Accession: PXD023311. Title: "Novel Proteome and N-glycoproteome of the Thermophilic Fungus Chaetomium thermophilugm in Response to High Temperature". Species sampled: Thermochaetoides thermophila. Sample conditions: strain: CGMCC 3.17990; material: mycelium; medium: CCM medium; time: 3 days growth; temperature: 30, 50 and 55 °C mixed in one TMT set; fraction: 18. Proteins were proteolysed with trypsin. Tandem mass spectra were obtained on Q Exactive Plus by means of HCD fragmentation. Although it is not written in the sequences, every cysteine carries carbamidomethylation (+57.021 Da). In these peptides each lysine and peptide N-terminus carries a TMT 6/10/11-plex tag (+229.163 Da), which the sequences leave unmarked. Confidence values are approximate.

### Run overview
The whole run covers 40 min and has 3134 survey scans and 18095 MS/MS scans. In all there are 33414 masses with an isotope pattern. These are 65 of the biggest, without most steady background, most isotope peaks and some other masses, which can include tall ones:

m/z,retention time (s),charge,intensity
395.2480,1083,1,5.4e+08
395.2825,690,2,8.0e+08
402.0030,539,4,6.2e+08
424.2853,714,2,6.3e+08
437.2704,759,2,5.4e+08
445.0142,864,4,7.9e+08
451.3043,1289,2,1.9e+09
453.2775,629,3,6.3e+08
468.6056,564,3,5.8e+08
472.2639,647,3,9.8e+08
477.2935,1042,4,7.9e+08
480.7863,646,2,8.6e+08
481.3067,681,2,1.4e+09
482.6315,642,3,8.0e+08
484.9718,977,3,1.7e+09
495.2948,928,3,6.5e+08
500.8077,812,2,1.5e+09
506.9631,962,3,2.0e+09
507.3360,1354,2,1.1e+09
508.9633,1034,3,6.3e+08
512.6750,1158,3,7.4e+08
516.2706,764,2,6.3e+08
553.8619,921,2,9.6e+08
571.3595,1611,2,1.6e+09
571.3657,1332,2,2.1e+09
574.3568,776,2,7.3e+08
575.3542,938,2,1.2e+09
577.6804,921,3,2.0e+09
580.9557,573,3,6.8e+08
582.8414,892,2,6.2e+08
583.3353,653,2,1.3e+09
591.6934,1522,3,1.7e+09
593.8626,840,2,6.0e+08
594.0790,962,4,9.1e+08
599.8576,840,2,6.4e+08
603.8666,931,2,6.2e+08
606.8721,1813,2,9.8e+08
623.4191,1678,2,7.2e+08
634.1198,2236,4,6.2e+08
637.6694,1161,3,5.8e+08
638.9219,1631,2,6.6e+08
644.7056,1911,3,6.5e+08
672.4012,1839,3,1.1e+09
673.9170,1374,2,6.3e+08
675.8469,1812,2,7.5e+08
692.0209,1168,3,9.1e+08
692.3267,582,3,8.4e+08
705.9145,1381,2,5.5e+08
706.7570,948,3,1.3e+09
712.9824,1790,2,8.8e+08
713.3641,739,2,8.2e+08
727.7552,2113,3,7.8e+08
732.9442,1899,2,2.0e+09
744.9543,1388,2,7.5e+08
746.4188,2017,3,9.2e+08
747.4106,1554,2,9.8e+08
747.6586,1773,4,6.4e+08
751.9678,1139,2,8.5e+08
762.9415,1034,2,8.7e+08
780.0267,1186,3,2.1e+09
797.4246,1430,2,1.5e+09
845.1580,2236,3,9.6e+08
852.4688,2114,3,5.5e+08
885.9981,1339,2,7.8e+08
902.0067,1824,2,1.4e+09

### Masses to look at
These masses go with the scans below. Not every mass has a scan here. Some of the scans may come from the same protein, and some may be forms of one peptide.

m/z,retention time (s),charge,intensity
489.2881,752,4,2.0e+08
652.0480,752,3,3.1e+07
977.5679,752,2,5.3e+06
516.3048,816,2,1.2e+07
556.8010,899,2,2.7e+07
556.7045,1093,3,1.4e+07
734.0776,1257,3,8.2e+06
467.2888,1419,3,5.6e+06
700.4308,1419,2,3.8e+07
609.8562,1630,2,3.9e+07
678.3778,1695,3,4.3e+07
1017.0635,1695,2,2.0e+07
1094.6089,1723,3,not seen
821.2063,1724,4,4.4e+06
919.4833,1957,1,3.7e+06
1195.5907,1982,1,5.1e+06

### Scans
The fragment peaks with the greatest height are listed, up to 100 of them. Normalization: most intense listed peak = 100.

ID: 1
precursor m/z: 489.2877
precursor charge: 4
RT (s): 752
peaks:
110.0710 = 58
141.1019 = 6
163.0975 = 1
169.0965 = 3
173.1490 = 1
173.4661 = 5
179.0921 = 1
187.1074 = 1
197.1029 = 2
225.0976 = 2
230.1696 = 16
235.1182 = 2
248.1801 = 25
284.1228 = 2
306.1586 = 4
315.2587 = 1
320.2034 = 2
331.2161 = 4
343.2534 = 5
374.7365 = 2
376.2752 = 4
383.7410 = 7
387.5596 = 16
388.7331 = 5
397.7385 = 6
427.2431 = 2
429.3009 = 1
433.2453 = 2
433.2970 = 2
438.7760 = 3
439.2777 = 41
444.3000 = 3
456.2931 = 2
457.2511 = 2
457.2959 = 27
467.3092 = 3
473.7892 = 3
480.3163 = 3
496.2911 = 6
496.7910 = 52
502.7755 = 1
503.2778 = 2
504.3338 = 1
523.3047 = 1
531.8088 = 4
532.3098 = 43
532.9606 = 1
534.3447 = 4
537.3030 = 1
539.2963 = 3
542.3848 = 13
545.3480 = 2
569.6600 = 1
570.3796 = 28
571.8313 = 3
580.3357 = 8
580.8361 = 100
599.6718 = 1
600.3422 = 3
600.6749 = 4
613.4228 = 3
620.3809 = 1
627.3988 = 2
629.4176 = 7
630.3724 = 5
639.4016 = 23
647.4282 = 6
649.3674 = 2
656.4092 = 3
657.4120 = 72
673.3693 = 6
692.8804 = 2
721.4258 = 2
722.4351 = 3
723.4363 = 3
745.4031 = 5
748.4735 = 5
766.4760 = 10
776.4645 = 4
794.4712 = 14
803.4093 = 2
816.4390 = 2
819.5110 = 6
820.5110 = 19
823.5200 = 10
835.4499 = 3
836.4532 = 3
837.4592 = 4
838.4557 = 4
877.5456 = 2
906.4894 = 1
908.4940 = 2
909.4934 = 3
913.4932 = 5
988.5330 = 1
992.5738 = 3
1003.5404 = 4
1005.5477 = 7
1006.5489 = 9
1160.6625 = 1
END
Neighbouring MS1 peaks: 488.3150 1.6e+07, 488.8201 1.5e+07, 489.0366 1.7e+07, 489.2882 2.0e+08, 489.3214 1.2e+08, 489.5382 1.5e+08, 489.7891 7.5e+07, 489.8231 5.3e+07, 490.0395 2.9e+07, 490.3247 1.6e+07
Proposed peptide: NIISEIYGTISTGK
Confidence: highly likely
Interpreted peaks: tag ion = 230.1696; y1 = 376.2752; a2 = 429.3009; y2 = 433.2970; b2 = 457.2959; y3 = 534.3447; a3 = 542.3848; b3 = 570.3796; a4 = 629.4176; b4-H2O = 639.4016; y10(2+) = 649.3674; b4 = 657.4120; y11(2+) = 692.8804

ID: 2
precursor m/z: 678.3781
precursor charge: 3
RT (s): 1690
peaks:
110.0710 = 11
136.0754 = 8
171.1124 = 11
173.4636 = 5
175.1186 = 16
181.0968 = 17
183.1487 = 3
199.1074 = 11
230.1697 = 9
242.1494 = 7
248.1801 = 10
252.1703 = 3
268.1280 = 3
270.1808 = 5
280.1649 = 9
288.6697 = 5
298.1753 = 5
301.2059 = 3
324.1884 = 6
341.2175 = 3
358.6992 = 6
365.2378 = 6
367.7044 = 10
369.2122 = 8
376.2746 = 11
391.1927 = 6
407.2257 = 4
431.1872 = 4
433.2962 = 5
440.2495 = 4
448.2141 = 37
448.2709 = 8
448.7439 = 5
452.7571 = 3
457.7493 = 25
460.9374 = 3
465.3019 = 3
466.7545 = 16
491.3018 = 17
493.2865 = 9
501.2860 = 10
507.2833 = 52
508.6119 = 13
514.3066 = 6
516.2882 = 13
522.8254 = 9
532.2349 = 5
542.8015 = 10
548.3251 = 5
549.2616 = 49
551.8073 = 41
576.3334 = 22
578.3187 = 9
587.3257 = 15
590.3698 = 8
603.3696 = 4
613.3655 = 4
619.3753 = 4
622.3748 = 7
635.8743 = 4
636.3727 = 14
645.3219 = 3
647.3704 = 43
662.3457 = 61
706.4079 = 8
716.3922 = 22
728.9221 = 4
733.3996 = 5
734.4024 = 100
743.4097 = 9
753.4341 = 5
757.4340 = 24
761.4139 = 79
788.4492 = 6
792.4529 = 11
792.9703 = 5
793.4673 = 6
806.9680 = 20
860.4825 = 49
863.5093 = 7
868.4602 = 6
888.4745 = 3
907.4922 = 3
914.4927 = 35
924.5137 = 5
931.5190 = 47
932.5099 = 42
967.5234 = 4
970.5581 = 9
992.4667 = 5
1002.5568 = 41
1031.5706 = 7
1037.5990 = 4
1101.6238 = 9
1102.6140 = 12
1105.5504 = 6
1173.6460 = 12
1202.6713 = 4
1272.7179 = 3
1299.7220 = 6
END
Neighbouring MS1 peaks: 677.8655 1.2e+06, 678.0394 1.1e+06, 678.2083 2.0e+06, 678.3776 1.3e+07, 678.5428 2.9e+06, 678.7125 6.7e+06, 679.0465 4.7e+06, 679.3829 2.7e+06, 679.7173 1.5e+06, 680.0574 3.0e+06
Proposed peptide: AFQASPTVAAVVLTGSER
Confidence: almost certain
Interpreted peaks: internal-VA = 171.1124; y1 = 175.1186; internal-PT-H2O = 181.0968; internal-PT = 199.1074; tag ion = 230.1697; internal-VAA = 242.1494; internal-AVV = 270.1808; internal-PTV-H2O = 280.1649; internal-PTV = 298.1753; b1 = 301.2059; internal-VAAV = 341.2175; internal-PTVA = 369.2122; y3 = 391.1927; y4-NH3 = 431.1872; internal-PTVAA = 440.2495; y4 = 448.2141; b2 = 448.2709; y9-NH3(2+) = 457.7493; y5-NH3 = 532.2349; y11-NH3(2+) = 542.8015; y5 = 549.2616; b3 = 576.3334; a4 = 619.3753; y6-NH3 = 645.3219; b4 = 647.3704; y6 = 662.3457; a5 = 706.4079; b5-H2O = 716.3922; b5 = 734.4024; y7-H2O = 743.4097; y7 = 761.4139; y8 = 860.4825; b7-H2O = 914.4927; y9 = 931.5190; b7 = 932.5099; y10 = 1002.5568; b8 = 1031.5706; y11 = 1101.6238; b9 = 1102.6140; b10 = 1173.6460; y12 = 1202.6713; b11 = 1272.7179; y13 = 1299.7220

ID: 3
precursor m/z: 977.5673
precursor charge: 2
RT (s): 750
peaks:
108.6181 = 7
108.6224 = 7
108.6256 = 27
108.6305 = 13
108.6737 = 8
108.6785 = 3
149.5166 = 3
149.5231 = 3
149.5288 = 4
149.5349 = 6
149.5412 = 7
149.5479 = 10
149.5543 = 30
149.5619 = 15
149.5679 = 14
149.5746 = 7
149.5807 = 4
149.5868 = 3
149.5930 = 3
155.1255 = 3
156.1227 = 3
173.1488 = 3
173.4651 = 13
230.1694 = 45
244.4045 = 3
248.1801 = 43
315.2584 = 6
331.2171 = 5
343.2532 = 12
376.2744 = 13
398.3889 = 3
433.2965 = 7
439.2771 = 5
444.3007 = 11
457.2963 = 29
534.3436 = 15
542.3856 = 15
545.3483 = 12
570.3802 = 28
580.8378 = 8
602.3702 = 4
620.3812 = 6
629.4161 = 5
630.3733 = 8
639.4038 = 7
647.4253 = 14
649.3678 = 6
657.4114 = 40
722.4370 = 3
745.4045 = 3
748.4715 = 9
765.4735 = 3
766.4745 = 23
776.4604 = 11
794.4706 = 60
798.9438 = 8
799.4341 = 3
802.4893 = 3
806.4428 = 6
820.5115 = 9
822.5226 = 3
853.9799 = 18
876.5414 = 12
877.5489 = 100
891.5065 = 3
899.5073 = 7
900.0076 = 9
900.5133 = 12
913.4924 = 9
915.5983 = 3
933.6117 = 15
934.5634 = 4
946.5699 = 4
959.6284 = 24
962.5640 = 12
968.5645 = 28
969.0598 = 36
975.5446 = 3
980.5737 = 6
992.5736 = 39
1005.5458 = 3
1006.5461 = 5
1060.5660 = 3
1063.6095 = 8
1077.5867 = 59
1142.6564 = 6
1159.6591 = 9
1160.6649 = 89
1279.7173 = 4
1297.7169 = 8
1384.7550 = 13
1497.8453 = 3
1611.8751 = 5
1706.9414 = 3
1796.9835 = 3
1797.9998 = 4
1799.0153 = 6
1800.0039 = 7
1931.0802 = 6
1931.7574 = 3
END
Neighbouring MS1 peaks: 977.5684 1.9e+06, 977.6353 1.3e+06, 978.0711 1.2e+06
Proposed peptide: NIISEIYGTISTGK
Confidence: about even
Other candidates: INISEIYGTISTGK (less likely); NIISEIYGTSITGK (less likely)
The peaks leave doubt about the order of one residue pair.
Interpreted peaks, taking the likeliest candidate: tag ion = 230.1694; y1 = 376.2744; y2 = 433.2965; b2 = 457.2963; y3 = 534.3436; a3 = 542.3856; b3 = 570.3802; a4 = 629.4161; b4-H2O = 639.4038; y10(2+) = 649.3678; b4 = 657.4114; precursor-H2O(2+) = 968.5645; precursor-NH3(2+) = 969.0598; y10-H2O = 1279.7173; y10 = 1297.7169; y11 = 1384.7550; y12 = 1497.8453

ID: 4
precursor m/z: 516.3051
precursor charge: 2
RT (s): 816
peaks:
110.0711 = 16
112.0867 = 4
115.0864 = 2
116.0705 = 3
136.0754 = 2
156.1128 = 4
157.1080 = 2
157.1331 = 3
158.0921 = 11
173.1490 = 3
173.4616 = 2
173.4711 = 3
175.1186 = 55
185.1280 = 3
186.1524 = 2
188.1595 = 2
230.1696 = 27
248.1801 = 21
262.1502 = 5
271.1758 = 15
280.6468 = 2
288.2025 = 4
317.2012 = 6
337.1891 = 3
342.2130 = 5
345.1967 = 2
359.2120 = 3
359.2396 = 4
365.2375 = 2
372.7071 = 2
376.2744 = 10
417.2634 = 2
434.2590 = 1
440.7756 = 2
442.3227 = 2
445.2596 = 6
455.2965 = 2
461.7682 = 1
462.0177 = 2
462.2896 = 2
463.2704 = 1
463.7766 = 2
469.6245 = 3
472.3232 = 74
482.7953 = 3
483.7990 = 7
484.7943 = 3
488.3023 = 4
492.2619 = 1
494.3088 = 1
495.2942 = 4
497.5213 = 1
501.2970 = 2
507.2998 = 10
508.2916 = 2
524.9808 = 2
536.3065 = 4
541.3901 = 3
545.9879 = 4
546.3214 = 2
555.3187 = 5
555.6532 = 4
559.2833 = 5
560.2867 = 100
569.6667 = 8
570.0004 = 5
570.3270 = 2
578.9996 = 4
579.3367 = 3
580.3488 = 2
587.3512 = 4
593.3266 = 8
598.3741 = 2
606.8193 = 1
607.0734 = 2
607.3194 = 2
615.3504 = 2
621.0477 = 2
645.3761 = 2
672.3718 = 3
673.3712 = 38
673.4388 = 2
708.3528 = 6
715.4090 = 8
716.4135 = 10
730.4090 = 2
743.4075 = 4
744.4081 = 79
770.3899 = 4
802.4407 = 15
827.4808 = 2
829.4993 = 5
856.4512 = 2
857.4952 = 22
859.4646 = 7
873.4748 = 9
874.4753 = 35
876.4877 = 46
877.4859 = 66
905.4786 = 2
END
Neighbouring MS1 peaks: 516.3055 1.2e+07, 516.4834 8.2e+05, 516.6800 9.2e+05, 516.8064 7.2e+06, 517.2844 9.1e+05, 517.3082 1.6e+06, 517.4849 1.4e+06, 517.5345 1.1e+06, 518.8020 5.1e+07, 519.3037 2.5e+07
Proposed peptide: SQDLALR
Confidence: almost certain
Interpreted peaks: immonium R-NH3 = 112.0867; y1-H2O = 157.1080; internal-LA-CO = 157.1331; y1-NH3 = 158.0921; y1 = 175.1186; internal-LA = 185.1280; tag ion = 230.1696; y2-NH3 = 271.1758; y2 = 288.2025; b1 = 317.2012; y3-NH3 = 342.2130; y3 = 359.2396; a2 = 417.2634; b2 = 445.2596; y4-NH3 = 455.2965; y4 = 472.3232; precursor-H2O(2+) = 507.2998; b3 = 560.2867; y5-NH3 = 570.3270; y5 = 587.3512; a4 = 645.3761; b4 = 673.3712; y6 = 715.4090; a5 = 716.4135; b5 = 744.4081; a6 = 829.4993; b6 = 857.4952

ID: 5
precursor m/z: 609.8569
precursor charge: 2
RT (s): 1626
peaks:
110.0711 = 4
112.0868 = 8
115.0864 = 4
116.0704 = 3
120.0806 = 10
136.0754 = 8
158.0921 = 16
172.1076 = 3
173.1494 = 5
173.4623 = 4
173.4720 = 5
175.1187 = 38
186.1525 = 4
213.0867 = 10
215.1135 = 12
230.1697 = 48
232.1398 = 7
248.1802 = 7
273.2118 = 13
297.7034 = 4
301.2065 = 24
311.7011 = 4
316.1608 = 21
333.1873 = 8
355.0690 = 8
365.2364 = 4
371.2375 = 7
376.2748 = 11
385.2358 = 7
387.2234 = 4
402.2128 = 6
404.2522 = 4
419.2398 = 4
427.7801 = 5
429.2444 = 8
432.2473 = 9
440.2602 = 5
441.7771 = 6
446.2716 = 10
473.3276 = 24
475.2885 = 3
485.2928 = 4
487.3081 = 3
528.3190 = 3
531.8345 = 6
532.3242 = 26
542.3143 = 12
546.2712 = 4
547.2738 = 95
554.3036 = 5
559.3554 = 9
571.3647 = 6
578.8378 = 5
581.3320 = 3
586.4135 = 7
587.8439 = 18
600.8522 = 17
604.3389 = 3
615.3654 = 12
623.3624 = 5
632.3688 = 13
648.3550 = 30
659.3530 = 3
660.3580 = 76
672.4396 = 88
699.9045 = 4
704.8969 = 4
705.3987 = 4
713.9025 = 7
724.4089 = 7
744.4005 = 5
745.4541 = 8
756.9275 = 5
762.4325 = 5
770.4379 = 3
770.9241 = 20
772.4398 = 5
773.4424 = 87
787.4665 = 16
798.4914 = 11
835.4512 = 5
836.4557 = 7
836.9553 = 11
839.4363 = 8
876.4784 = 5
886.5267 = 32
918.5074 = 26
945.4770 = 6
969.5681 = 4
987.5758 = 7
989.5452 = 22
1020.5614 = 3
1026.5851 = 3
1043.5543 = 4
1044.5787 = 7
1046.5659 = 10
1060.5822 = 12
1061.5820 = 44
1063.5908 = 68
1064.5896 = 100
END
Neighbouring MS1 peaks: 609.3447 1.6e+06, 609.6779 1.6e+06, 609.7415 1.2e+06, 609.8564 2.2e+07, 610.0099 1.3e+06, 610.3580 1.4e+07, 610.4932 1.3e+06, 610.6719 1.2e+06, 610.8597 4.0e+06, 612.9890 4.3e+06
Proposed peptide: AMDLILTGR
Confidence: almost certain
Interpreted peaks: immonium R-NH3 = 112.0868; y1-NH3 = 158.0921; y1 = 175.1187; y2-NH3 = 215.1135; tag ion = 230.1697; y2 = 232.1398; a1 = 273.2118; b1 = 301.2065; y3-NH3 = 316.1608; y3 = 333.1873; y7-H2O(2+) = 385.2358; a2 = 404.2522; y4-NH3 = 429.2444; b2 = 432.2473; y4 = 446.2716; b3 = 547.2738; y5 = 559.3554; precursor-H2O(2+) = 600.8522; b4 = 660.3580; y6 = 672.4396; y7-NH3 = 770.4379; b5 = 773.4424; y7 = 787.4665; b6 = 886.5267; y8 = 918.5074; b7-H2O = 969.5681; b7 = 987.5758; b8-H2O = 1026.5851

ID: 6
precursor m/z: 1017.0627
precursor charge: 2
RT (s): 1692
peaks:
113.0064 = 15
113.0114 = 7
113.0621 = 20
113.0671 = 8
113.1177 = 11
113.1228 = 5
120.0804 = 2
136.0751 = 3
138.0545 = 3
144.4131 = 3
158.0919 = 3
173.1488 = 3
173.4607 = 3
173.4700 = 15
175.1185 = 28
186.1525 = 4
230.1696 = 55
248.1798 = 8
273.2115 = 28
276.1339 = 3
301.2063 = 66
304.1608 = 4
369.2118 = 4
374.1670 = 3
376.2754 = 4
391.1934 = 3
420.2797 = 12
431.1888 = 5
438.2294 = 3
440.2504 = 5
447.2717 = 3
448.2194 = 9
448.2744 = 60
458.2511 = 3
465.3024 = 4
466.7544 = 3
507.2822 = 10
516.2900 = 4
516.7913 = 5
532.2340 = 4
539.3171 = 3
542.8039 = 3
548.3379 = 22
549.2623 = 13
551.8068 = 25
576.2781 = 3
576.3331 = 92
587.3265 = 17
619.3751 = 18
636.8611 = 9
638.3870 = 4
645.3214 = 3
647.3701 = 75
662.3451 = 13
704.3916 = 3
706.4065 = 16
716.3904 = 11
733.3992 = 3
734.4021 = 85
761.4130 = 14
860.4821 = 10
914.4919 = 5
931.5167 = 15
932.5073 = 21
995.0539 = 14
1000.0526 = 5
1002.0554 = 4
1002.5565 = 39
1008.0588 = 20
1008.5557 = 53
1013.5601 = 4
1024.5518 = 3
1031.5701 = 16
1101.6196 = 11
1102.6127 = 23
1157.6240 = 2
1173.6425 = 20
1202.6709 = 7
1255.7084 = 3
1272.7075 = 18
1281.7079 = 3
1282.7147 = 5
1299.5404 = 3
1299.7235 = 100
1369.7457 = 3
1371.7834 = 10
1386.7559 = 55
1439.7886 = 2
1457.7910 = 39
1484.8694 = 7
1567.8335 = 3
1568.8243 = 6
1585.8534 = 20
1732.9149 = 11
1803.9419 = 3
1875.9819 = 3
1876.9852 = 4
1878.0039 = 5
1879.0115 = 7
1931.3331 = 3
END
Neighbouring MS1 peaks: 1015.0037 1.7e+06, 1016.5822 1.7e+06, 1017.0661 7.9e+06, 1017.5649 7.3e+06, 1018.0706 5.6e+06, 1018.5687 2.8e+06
Same neutral mass as scan 2, at another charge and at about the same time. The peaks in common include scan 2's y6, y7, y8, y9, y10, y11, y12 and y13.
Proposed peptide: AFQASPTVAAVVLTGSER
Confidence: almost certain
Interpreted peaks: immonium F = 120.0804; y1-NH3 = 158.0919; y1 = 175.1185; tag ion = 230.1696; a1 = 273.2115; internal-FQ = 276.1339; b1 = 301.2063; y2 = 304.1608; internal-PTVA = 369.2118; y3-NH3 = 374.1670; y3 = 391.1934; a2 = 420.2797; y4-NH3 = 431.1888; internal-PTVAA = 440.2504; b2 = 448.2744; y5-NH3 = 532.2340; internal-PTVAAV = 539.3171; y11-NH3(2+) = 542.8039; a3 = 548.3379; y5 = 549.2623; b3 = 576.3331; a4 = 619.3751; y6-NH3 = 645.3214; b4 = 647.3701; y6 = 662.3451; a5 = 706.4065; b5-H2O = 716.3904; b5 = 734.4021; y7 = 761.4130; y8 = 860.4821; b7-H2O = 914.4919; y9 = 931.5167; b7 = 932.5073; y10 = 1002.5565; precursor-H2O(2+) = 1008.0588; precursor-NH3(2+) = 1008.5557; b8-H2O = 1013.5601; b8 = 1031.5701; y11 = 1101.6196; b9 = 1102.6127; b10 = 1173.6425; y12 = 1202.6709; b11 = 1272.7075; y13-H2O = 1281.7079; y13 = 1299.7235; b12 = 1371.7834; y14 = 1386.7559; y15-H2O = 1439.7886; y15 = 1457.7910; b13 = 1484.8694; y16-H2O = 1567.8335; y16-NH3 = 1568.8243; y16 = 1585.8534; y17 = 1732.9149

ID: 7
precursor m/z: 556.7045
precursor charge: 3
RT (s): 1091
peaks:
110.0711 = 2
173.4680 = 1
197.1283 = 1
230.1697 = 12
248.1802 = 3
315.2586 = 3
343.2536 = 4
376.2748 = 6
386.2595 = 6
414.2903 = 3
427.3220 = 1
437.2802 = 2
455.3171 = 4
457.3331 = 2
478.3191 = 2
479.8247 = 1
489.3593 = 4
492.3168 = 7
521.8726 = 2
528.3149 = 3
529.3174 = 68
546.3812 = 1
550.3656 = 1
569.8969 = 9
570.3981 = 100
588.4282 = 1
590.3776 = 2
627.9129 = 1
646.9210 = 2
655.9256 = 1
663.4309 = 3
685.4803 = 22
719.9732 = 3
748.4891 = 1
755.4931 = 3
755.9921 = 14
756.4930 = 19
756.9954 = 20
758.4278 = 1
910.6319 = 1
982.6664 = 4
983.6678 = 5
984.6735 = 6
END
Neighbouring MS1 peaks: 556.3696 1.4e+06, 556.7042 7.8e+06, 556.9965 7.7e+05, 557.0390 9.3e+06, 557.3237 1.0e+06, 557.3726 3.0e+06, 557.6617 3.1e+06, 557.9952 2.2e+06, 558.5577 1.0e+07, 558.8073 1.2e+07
Proposed peptide: IADPKPVLK
Confidence: almost certain
Interpreted peaks: internal-PV = 197.1283; tag ion = 230.1697; a1 = 315.2586; b1 = 343.2536; y1 = 376.2748; b2 = 414.2903; internal-PK-CO = 427.3220; internal-PK = 455.3171; y2 = 489.3593; b5(2+) = 492.3168; y5(2+) = 521.8726; b3 = 529.3174; y6(2+) = 570.3981; y3 = 588.4282; b7(2+) = 590.3776; y7(2+) = 627.9129; b8(2+) = 646.9210; y8(2+) = 663.4309; y4 = 685.4803

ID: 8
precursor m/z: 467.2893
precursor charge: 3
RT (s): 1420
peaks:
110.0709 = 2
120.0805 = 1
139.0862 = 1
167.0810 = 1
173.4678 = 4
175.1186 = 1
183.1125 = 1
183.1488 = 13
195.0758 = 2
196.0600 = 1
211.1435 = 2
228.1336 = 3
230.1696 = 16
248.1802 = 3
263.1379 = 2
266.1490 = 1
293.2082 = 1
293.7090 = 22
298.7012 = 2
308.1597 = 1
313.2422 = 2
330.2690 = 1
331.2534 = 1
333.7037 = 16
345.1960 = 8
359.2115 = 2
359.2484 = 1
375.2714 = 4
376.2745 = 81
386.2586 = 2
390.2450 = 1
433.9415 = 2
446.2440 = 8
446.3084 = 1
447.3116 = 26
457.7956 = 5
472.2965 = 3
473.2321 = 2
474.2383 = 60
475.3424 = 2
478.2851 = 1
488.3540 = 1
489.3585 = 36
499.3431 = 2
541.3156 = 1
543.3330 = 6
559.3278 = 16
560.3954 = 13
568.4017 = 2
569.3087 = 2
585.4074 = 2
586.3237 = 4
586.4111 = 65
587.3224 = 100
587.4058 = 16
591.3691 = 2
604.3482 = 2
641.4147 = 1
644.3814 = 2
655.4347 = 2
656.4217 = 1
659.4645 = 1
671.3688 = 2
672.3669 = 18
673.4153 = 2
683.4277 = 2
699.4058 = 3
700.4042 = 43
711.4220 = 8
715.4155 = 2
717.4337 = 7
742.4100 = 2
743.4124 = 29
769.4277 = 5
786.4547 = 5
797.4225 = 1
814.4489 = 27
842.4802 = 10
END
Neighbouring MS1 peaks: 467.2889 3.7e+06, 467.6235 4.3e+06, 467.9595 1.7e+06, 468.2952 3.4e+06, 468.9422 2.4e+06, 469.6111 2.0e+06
Proposed peptide: DELLNPIK
Confidence: almost certain
Interpreted peaks: internal-PI-CO = 183.1488; internal-PI = 211.1435; internal-LN = 228.1336; tag ion = 230.1696; y3(2+) = 293.7090; b1 = 345.1960; y1-NH3 = 359.2484; y1 = 376.2745; a2 = 446.2440; b2 = 474.2383; y2 = 489.3585; a3 = 559.3278; y3-H2O = 568.4017; b3-H2O = 569.3087; y3 = 586.4111; b3 = 587.3224; y4-NH3 = 683.4277; b4 = 700.4042; a5 = 786.4547; b5-NH3 = 797.4225; b5 = 814.4489
Likely also present: ELAEAVIAK/3 at m/z 467.96, with y2 = 447.3116; b2 = 472.2965; b3 = 543.3330; y3 = 560.3954; y4 = 659.4645; b5 = 743.4124; b6 = 842.4802

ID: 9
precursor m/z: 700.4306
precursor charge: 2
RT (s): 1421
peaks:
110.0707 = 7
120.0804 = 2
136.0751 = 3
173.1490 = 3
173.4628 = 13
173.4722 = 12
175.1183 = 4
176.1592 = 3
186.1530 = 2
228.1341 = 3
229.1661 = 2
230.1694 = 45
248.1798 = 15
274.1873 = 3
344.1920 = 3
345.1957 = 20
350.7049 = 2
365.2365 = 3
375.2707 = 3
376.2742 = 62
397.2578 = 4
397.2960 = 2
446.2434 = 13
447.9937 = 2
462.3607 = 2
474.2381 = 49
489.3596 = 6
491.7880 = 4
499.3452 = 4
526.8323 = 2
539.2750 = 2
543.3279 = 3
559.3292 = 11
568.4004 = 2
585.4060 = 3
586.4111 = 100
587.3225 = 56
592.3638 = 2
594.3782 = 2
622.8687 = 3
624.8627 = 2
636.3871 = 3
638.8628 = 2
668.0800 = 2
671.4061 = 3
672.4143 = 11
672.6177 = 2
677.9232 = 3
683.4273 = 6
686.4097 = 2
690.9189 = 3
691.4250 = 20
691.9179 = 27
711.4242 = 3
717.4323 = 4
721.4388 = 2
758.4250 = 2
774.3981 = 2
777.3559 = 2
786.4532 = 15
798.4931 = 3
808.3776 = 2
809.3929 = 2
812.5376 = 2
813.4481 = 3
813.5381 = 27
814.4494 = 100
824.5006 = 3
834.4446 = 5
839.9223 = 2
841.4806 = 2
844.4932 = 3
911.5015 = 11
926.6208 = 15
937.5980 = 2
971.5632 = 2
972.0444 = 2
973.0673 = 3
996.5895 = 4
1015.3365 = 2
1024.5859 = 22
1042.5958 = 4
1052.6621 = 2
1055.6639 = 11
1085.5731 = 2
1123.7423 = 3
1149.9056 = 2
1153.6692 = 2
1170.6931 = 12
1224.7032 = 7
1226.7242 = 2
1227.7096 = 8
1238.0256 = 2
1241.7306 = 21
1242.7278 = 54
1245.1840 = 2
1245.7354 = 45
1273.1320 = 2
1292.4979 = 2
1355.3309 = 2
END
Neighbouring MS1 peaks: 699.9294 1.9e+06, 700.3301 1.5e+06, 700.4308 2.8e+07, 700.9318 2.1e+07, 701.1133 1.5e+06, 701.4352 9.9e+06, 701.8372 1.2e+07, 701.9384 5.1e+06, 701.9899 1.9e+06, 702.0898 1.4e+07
The same neutral mass as scan 8, at another charge and at about the same time. Shared peaks include that scan's b1, b2, b3, b5, y1, y2 and y3.
Proposed peptide: DELLNPIK
Confidence: almost certain
Interpreted peaks: internal-LN = 228.1341; tag ion = 230.1694; b1 = 345.1957; y1 = 376.2742; a2 = 446.2434; b2 = 474.2381; y2 = 489.3596; a3 = 559.3292; y3-H2O = 568.4004; y3 = 586.4111; b3 = 587.3225; y4-NH3 = 683.4273; precursor-H2O(2+) = 691.4250; precursor-NH3(2+) = 691.9179; a5 = 786.4532; y5 = 813.5381; b5 = 814.4494; b6 = 911.5015; y6 = 926.6208; a7 = 996.5895; b7 = 1024.5859; y7 = 1055.6639

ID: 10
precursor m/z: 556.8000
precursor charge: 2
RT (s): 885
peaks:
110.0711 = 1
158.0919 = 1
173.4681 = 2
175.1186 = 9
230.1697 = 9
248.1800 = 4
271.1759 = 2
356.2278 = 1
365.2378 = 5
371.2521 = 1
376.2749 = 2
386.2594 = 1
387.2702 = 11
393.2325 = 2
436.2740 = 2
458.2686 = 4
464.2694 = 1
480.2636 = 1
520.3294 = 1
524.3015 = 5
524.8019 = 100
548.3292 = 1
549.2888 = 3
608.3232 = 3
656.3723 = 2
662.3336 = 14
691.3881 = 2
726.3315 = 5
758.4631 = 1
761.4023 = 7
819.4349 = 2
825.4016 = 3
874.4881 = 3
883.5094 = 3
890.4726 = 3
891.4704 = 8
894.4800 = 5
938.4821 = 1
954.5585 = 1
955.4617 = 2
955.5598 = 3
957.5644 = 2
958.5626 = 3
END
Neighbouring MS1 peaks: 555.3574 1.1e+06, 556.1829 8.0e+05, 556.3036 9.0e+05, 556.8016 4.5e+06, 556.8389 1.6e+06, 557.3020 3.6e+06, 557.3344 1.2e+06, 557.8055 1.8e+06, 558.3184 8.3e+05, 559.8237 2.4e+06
Proposed peptide: YAM[Oxidation]DVIR
Confidence: almost certain
Interpreted peaks: y1-NH3 = 158.0919; y1 = 175.1186; tag ion = 230.1697; y2-NH3 = 271.1759; a1 = 365.2378; y3 = 387.2702; b1 = 393.2325; a2 = 436.2740; b2 = 464.2694; precursor-CH4SO(2+) = 524.8019; y6-CH4SO = 656.3723; b4-CH4SO = 662.3336; b4 = 726.3315; b5-CH4SO = 761.4023; b5 = 825.4016; b6-CH4SO = 874.4881; b6 = 938.4821

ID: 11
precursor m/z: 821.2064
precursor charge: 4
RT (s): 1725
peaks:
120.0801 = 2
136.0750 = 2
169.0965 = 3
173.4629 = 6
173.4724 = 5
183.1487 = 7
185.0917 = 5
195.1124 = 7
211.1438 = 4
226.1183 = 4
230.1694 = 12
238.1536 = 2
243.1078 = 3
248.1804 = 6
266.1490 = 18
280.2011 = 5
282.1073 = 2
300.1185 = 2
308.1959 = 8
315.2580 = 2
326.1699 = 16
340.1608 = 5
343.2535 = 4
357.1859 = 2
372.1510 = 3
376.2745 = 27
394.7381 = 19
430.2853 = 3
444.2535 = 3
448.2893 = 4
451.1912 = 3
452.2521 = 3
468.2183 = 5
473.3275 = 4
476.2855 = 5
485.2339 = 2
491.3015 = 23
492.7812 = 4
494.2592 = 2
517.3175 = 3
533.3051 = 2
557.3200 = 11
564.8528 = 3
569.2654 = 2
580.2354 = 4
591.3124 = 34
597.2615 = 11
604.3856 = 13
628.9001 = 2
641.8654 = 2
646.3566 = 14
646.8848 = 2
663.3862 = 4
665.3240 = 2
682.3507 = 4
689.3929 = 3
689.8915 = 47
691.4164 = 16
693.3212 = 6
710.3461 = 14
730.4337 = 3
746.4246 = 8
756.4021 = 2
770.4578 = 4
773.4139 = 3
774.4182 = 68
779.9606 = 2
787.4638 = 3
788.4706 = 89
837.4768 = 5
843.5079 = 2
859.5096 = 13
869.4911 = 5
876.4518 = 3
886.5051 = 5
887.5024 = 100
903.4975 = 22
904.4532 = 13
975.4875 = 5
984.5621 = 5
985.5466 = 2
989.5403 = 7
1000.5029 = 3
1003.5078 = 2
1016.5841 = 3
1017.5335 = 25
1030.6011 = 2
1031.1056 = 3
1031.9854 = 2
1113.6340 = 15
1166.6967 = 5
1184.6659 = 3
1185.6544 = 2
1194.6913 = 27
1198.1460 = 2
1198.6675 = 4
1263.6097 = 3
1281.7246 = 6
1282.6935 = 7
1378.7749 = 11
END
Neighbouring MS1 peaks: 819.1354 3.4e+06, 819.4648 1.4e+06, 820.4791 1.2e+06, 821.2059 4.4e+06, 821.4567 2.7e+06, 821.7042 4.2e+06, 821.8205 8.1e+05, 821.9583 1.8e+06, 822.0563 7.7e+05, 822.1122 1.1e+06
Proposed peptide: ISSEQLPPLPQNQELPPAPIDPSIDK
Confidence: almost certain
Interpreted peaks: internal-PA = 169.0965; internal-LP-CO = 183.1487; internal-PS = 185.0917; internal-PP = 195.1124; internal-LP = 211.1438; internal-PQ = 226.1183; tag ion = 230.1694; internal-QN = 243.1078; internal-PPA = 266.1490; internal-DPS-H2O = 282.1073; internal-DPS = 300.1185; internal-LPP = 308.1959; a1 = 315.2580; internal-PID = 326.1699; internal-PQN = 340.1608; b1 = 343.2535; internal-NQE = 372.1510; y1 = 376.2745; y5(2+) = 394.7381; b2 = 430.2853; y6(2+) = 452.2521; internal-PQNQ = 468.2183; internal-PPAPI = 476.2855; internal-NQEL = 485.2339; y2 = 491.3015; internal-PAPID = 494.2592; b3 = 517.3175; internal-PPLPQ = 533.3051; y8(2+) = 557.3200; internal-PPAPID = 591.3124; internal-PQNQE = 597.2615; y3 = 604.3856; b4 = 646.3566; y11(2+) = 689.8915; y4 = 691.4164; internal-PQNQEL = 710.3461; a5 = 746.4246; b5-H2O = 756.4021; y5-H2O = 770.4578; b5 = 774.4182; y5 = 788.4706; a6 = 859.5096; b6-H2O = 869.4911; b6 = 887.5024; y6 = 903.4975; b7 = 984.5621; y7 = 1016.5841; y8 = 1113.6340; a9 = 1166.6967; y9 = 1184.6659; b9 = 1194.6913; y20(2+) = 1198.1460; y10 = 1281.7246; y11 = 1378.7749

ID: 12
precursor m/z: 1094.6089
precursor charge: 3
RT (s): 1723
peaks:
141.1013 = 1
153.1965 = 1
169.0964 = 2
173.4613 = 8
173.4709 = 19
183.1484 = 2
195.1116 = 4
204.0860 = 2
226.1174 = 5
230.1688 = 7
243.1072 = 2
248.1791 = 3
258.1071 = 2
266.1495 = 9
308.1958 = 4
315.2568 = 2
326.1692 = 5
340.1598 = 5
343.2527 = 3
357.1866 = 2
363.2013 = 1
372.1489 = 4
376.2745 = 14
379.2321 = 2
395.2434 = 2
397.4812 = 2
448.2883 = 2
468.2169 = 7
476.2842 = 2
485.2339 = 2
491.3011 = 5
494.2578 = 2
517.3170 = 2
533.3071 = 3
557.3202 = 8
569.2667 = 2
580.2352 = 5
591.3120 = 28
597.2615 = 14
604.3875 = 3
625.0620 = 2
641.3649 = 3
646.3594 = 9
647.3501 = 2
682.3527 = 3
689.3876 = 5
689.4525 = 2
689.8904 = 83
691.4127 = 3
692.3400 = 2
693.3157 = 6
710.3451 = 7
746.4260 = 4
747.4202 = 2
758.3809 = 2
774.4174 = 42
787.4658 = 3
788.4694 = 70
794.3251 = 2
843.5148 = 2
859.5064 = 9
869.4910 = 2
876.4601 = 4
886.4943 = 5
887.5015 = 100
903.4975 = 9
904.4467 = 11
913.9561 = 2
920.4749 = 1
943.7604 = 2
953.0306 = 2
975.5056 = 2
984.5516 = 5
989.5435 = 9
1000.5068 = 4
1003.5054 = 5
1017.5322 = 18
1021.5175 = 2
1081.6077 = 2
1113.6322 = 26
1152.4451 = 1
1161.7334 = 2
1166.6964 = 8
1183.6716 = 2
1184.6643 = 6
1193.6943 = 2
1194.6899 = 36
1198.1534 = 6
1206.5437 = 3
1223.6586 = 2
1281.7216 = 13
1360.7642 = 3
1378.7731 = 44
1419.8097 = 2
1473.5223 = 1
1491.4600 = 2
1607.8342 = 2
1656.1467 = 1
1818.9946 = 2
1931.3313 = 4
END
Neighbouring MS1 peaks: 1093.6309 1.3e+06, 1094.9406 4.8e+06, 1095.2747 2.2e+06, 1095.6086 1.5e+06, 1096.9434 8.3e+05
The same neutral mass as scan 11, in a different charge state and at about the same time. The peaks in common include that scan's y6, y8, y8(2+), y9, y10, y11, y11(2+) and y20(2+).
Proposed peptide: ISSEQLPPLPQNQELPPAPIDPSIDK
Confidence: almost certain
Interpreted peaks: internal-PA-CO = 141.1013; internal-PA = 169.0964; internal-PP = 195.1116; internal-PQ = 226.1174; tag ion = 230.1688; internal-QN = 243.1072; internal-EQ = 258.1071; internal-PPA = 266.1495; internal-LPP = 308.1958; a1 = 315.2568; internal-PID = 326.1692; internal-PQN = 340.1598; b1 = 343.2527; internal-PPAP = 363.2013; internal-NQE = 372.1489; y1 = 376.2745; internal-LPPA = 379.2321; internal-PQNQ = 468.2169; internal-PPAPI = 476.2842; internal-NQEL = 485.2339; y2 = 491.3011; internal-PAPID = 494.2578; b3 = 517.3170; internal-PPLPQ = 533.3071; y8(2+) = 557.3202; internal-PPAPID = 591.3120; internal-PQNQE = 597.2615; y3 = 604.3875; y10(2+) = 641.3649; b4 = 646.3594; internal-PPLPQN = 647.3501; y11(2+) = 689.8904; y4 = 691.4127; internal-PQNQEL = 710.3451; y12(2+) = 746.4260; b5 = 774.4174; y5 = 788.4694; a6 = 859.5064; b6-H2O = 869.4910; b6 = 887.5015; y6 = 903.4975; b7 = 984.5516; b8 = 1081.6077; y8 = 1113.6322; a9 = 1166.6964; y9 = 1184.6643; b9 = 1194.6899; y20(2+) = 1198.1534; y10 = 1281.7216; y11-H2O = 1360.7642; y11 = 1378.7731; b11 = 1419.8097

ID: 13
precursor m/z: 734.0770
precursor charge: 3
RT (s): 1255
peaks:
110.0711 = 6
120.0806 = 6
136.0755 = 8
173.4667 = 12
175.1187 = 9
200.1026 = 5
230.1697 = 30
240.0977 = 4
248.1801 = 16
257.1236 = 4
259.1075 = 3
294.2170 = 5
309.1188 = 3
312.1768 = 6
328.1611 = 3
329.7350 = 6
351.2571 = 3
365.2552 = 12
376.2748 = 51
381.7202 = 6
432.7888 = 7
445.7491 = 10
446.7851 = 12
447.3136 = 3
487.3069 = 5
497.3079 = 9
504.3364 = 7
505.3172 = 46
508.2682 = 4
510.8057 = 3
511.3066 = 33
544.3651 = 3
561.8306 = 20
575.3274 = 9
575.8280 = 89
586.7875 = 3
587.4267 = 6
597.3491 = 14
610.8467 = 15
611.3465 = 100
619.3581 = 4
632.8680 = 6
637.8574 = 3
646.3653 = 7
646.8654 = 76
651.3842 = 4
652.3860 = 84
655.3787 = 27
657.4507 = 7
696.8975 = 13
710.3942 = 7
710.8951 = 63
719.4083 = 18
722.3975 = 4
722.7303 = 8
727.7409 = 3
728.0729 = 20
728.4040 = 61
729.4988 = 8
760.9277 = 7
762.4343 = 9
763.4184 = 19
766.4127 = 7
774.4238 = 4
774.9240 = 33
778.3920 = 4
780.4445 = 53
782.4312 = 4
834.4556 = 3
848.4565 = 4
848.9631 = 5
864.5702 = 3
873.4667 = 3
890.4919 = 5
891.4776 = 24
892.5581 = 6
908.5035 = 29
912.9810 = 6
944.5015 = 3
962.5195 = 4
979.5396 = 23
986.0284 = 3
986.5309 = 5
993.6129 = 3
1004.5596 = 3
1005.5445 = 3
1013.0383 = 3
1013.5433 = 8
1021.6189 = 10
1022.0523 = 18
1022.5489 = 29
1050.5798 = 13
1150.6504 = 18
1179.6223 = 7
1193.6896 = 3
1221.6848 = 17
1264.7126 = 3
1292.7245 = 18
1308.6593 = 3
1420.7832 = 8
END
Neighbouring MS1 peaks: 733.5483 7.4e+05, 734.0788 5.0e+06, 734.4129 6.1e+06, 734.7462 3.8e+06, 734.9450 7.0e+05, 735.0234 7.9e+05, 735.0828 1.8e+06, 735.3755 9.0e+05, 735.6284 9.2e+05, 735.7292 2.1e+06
Proposed peptide: KAAYEEAAQQFEK
Confidence: almost certain
Interpreted peaks: immonium F = 120.0806; immonium Y = 136.0755; internal-AQ = 200.1026; tag ion = 230.1697; internal-QQ = 257.1236; b1(2+) = 294.2170; internal-AQQ = 328.1611; b2(2+) = 329.7350; b3(2+) = 365.2552; y1 = 376.2748; y4-H2O(2+) = 381.7202; y5-H2O(2+) = 445.7491; b4(2+) = 446.7851; y2-H2O = 487.3069; y2 = 505.3172; b5(2+) = 511.3066; b6(2+) = 575.8280; b1 = 587.4267; b7(2+) = 611.3465; b8-H2O(2+) = 637.8574; b8(2+) = 646.8654; y3 = 652.3860; b9(2+) = 710.8951; precursor-H2O(3+) = 728.0729; precursor-NH3(3+) = 728.4040; b3 = 729.4988; y4-H2O = 762.4343; y4-NH3 = 763.4184; b10-NH3(2+) = 766.4127; b10(2+) = 774.9240; y4 = 780.4445; b11(2+) = 848.4565; b11(2+) isotope = 848.9631; a4 = 864.5702; y5-H2O = 890.4919; y5-NH3 = 891.4776; b4 = 892.5581; y5 = 908.5035; b12(2+) = 912.9810; y6-NH3 = 962.5195; y6 = 979.5396; y7 = 1050.5798; b6 = 1150.6504; y8 = 1179.6223; a7 = 1193.6896; b7 = 1221.6848; b8 = 1292.7245; y9 = 1308.6593; b9 = 1420.7832

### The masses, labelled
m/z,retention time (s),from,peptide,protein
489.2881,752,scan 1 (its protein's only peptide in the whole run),NIISEIYGTISTGK,CTHT_0021480 (rests on one peptide)
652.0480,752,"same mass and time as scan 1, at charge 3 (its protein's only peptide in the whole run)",NIISEIYGTISTGK,CTHT_0021480 (rests on one peptide)
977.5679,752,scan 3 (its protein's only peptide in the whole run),NIISEIYGTISTGK (only a guess),"CTHT_0021480, if the peptide is right (rests on one peptide)"
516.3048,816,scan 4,SQDLALR,"Probable enoyl-CoA hydratase, mitochondrial (G0SFG9)"
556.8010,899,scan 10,YAM[Oxidation]DVIR,Inorganic pyrophosphatase (G0SBP3)
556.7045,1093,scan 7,IADPKPVLK,TOG domain-containing protein (G0S3A7)
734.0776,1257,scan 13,KAAYEEAAQQFEK,TOG domain-containing protein (G0S3A7)
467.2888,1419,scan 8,DELLNPIK,Inorganic pyrophosphatase (G0SBP3)
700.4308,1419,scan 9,DELLNPIK,Inorganic pyrophosphatase (G0SBP3)
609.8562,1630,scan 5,AMDLILTGR,"Probable enoyl-CoA hydratase, mitochondrial (G0SFG9)"
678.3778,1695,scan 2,AFQASPTVAAVVLTGSER,"Probable enoyl-CoA hydratase, mitochondrial (G0SFG9)"
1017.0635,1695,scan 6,AFQASPTVAAVVLTGSER,"Probable enoyl-CoA hydratase, mitochondrial (G0SFG9)"
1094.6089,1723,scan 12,ISSEQLPPLPQNQELPPAPIDPSIDK,Inorganic pyrophosphatase (G0SBP3)
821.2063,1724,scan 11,ISSEQLPPLPQNQELPPAPIDPSIDK,Inorganic pyrophosphatase (G0SBP3)
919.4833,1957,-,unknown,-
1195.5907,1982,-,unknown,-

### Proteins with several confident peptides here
- Scans 2, 4, 5 and 6: 3 peptides of Probable enoyl-CoA hydratase, mitochondrial (CTHT_0070770, G0SFG9, Chaetomium thermophilum). These scans cover residues 75-92, 189-197 and 249-255 of its 292 residues.
- Scans 7 and 13: 2 peptides of TOG domain-containing protein (CTHT_0020330, G0S3A7, Chaetomium thermophilum). These scans cover residues 25-37 and 164-172 of its 929 residues.
- Scans 8, 9, 10, 11 and 12: 3 peptides of Inorganic pyrophosphatase (CTHT_0054290, G0SBP3, Chaetomium thermophilum). These scans cover residues 161-168, 313-319 and 352-377 of its 386 residues.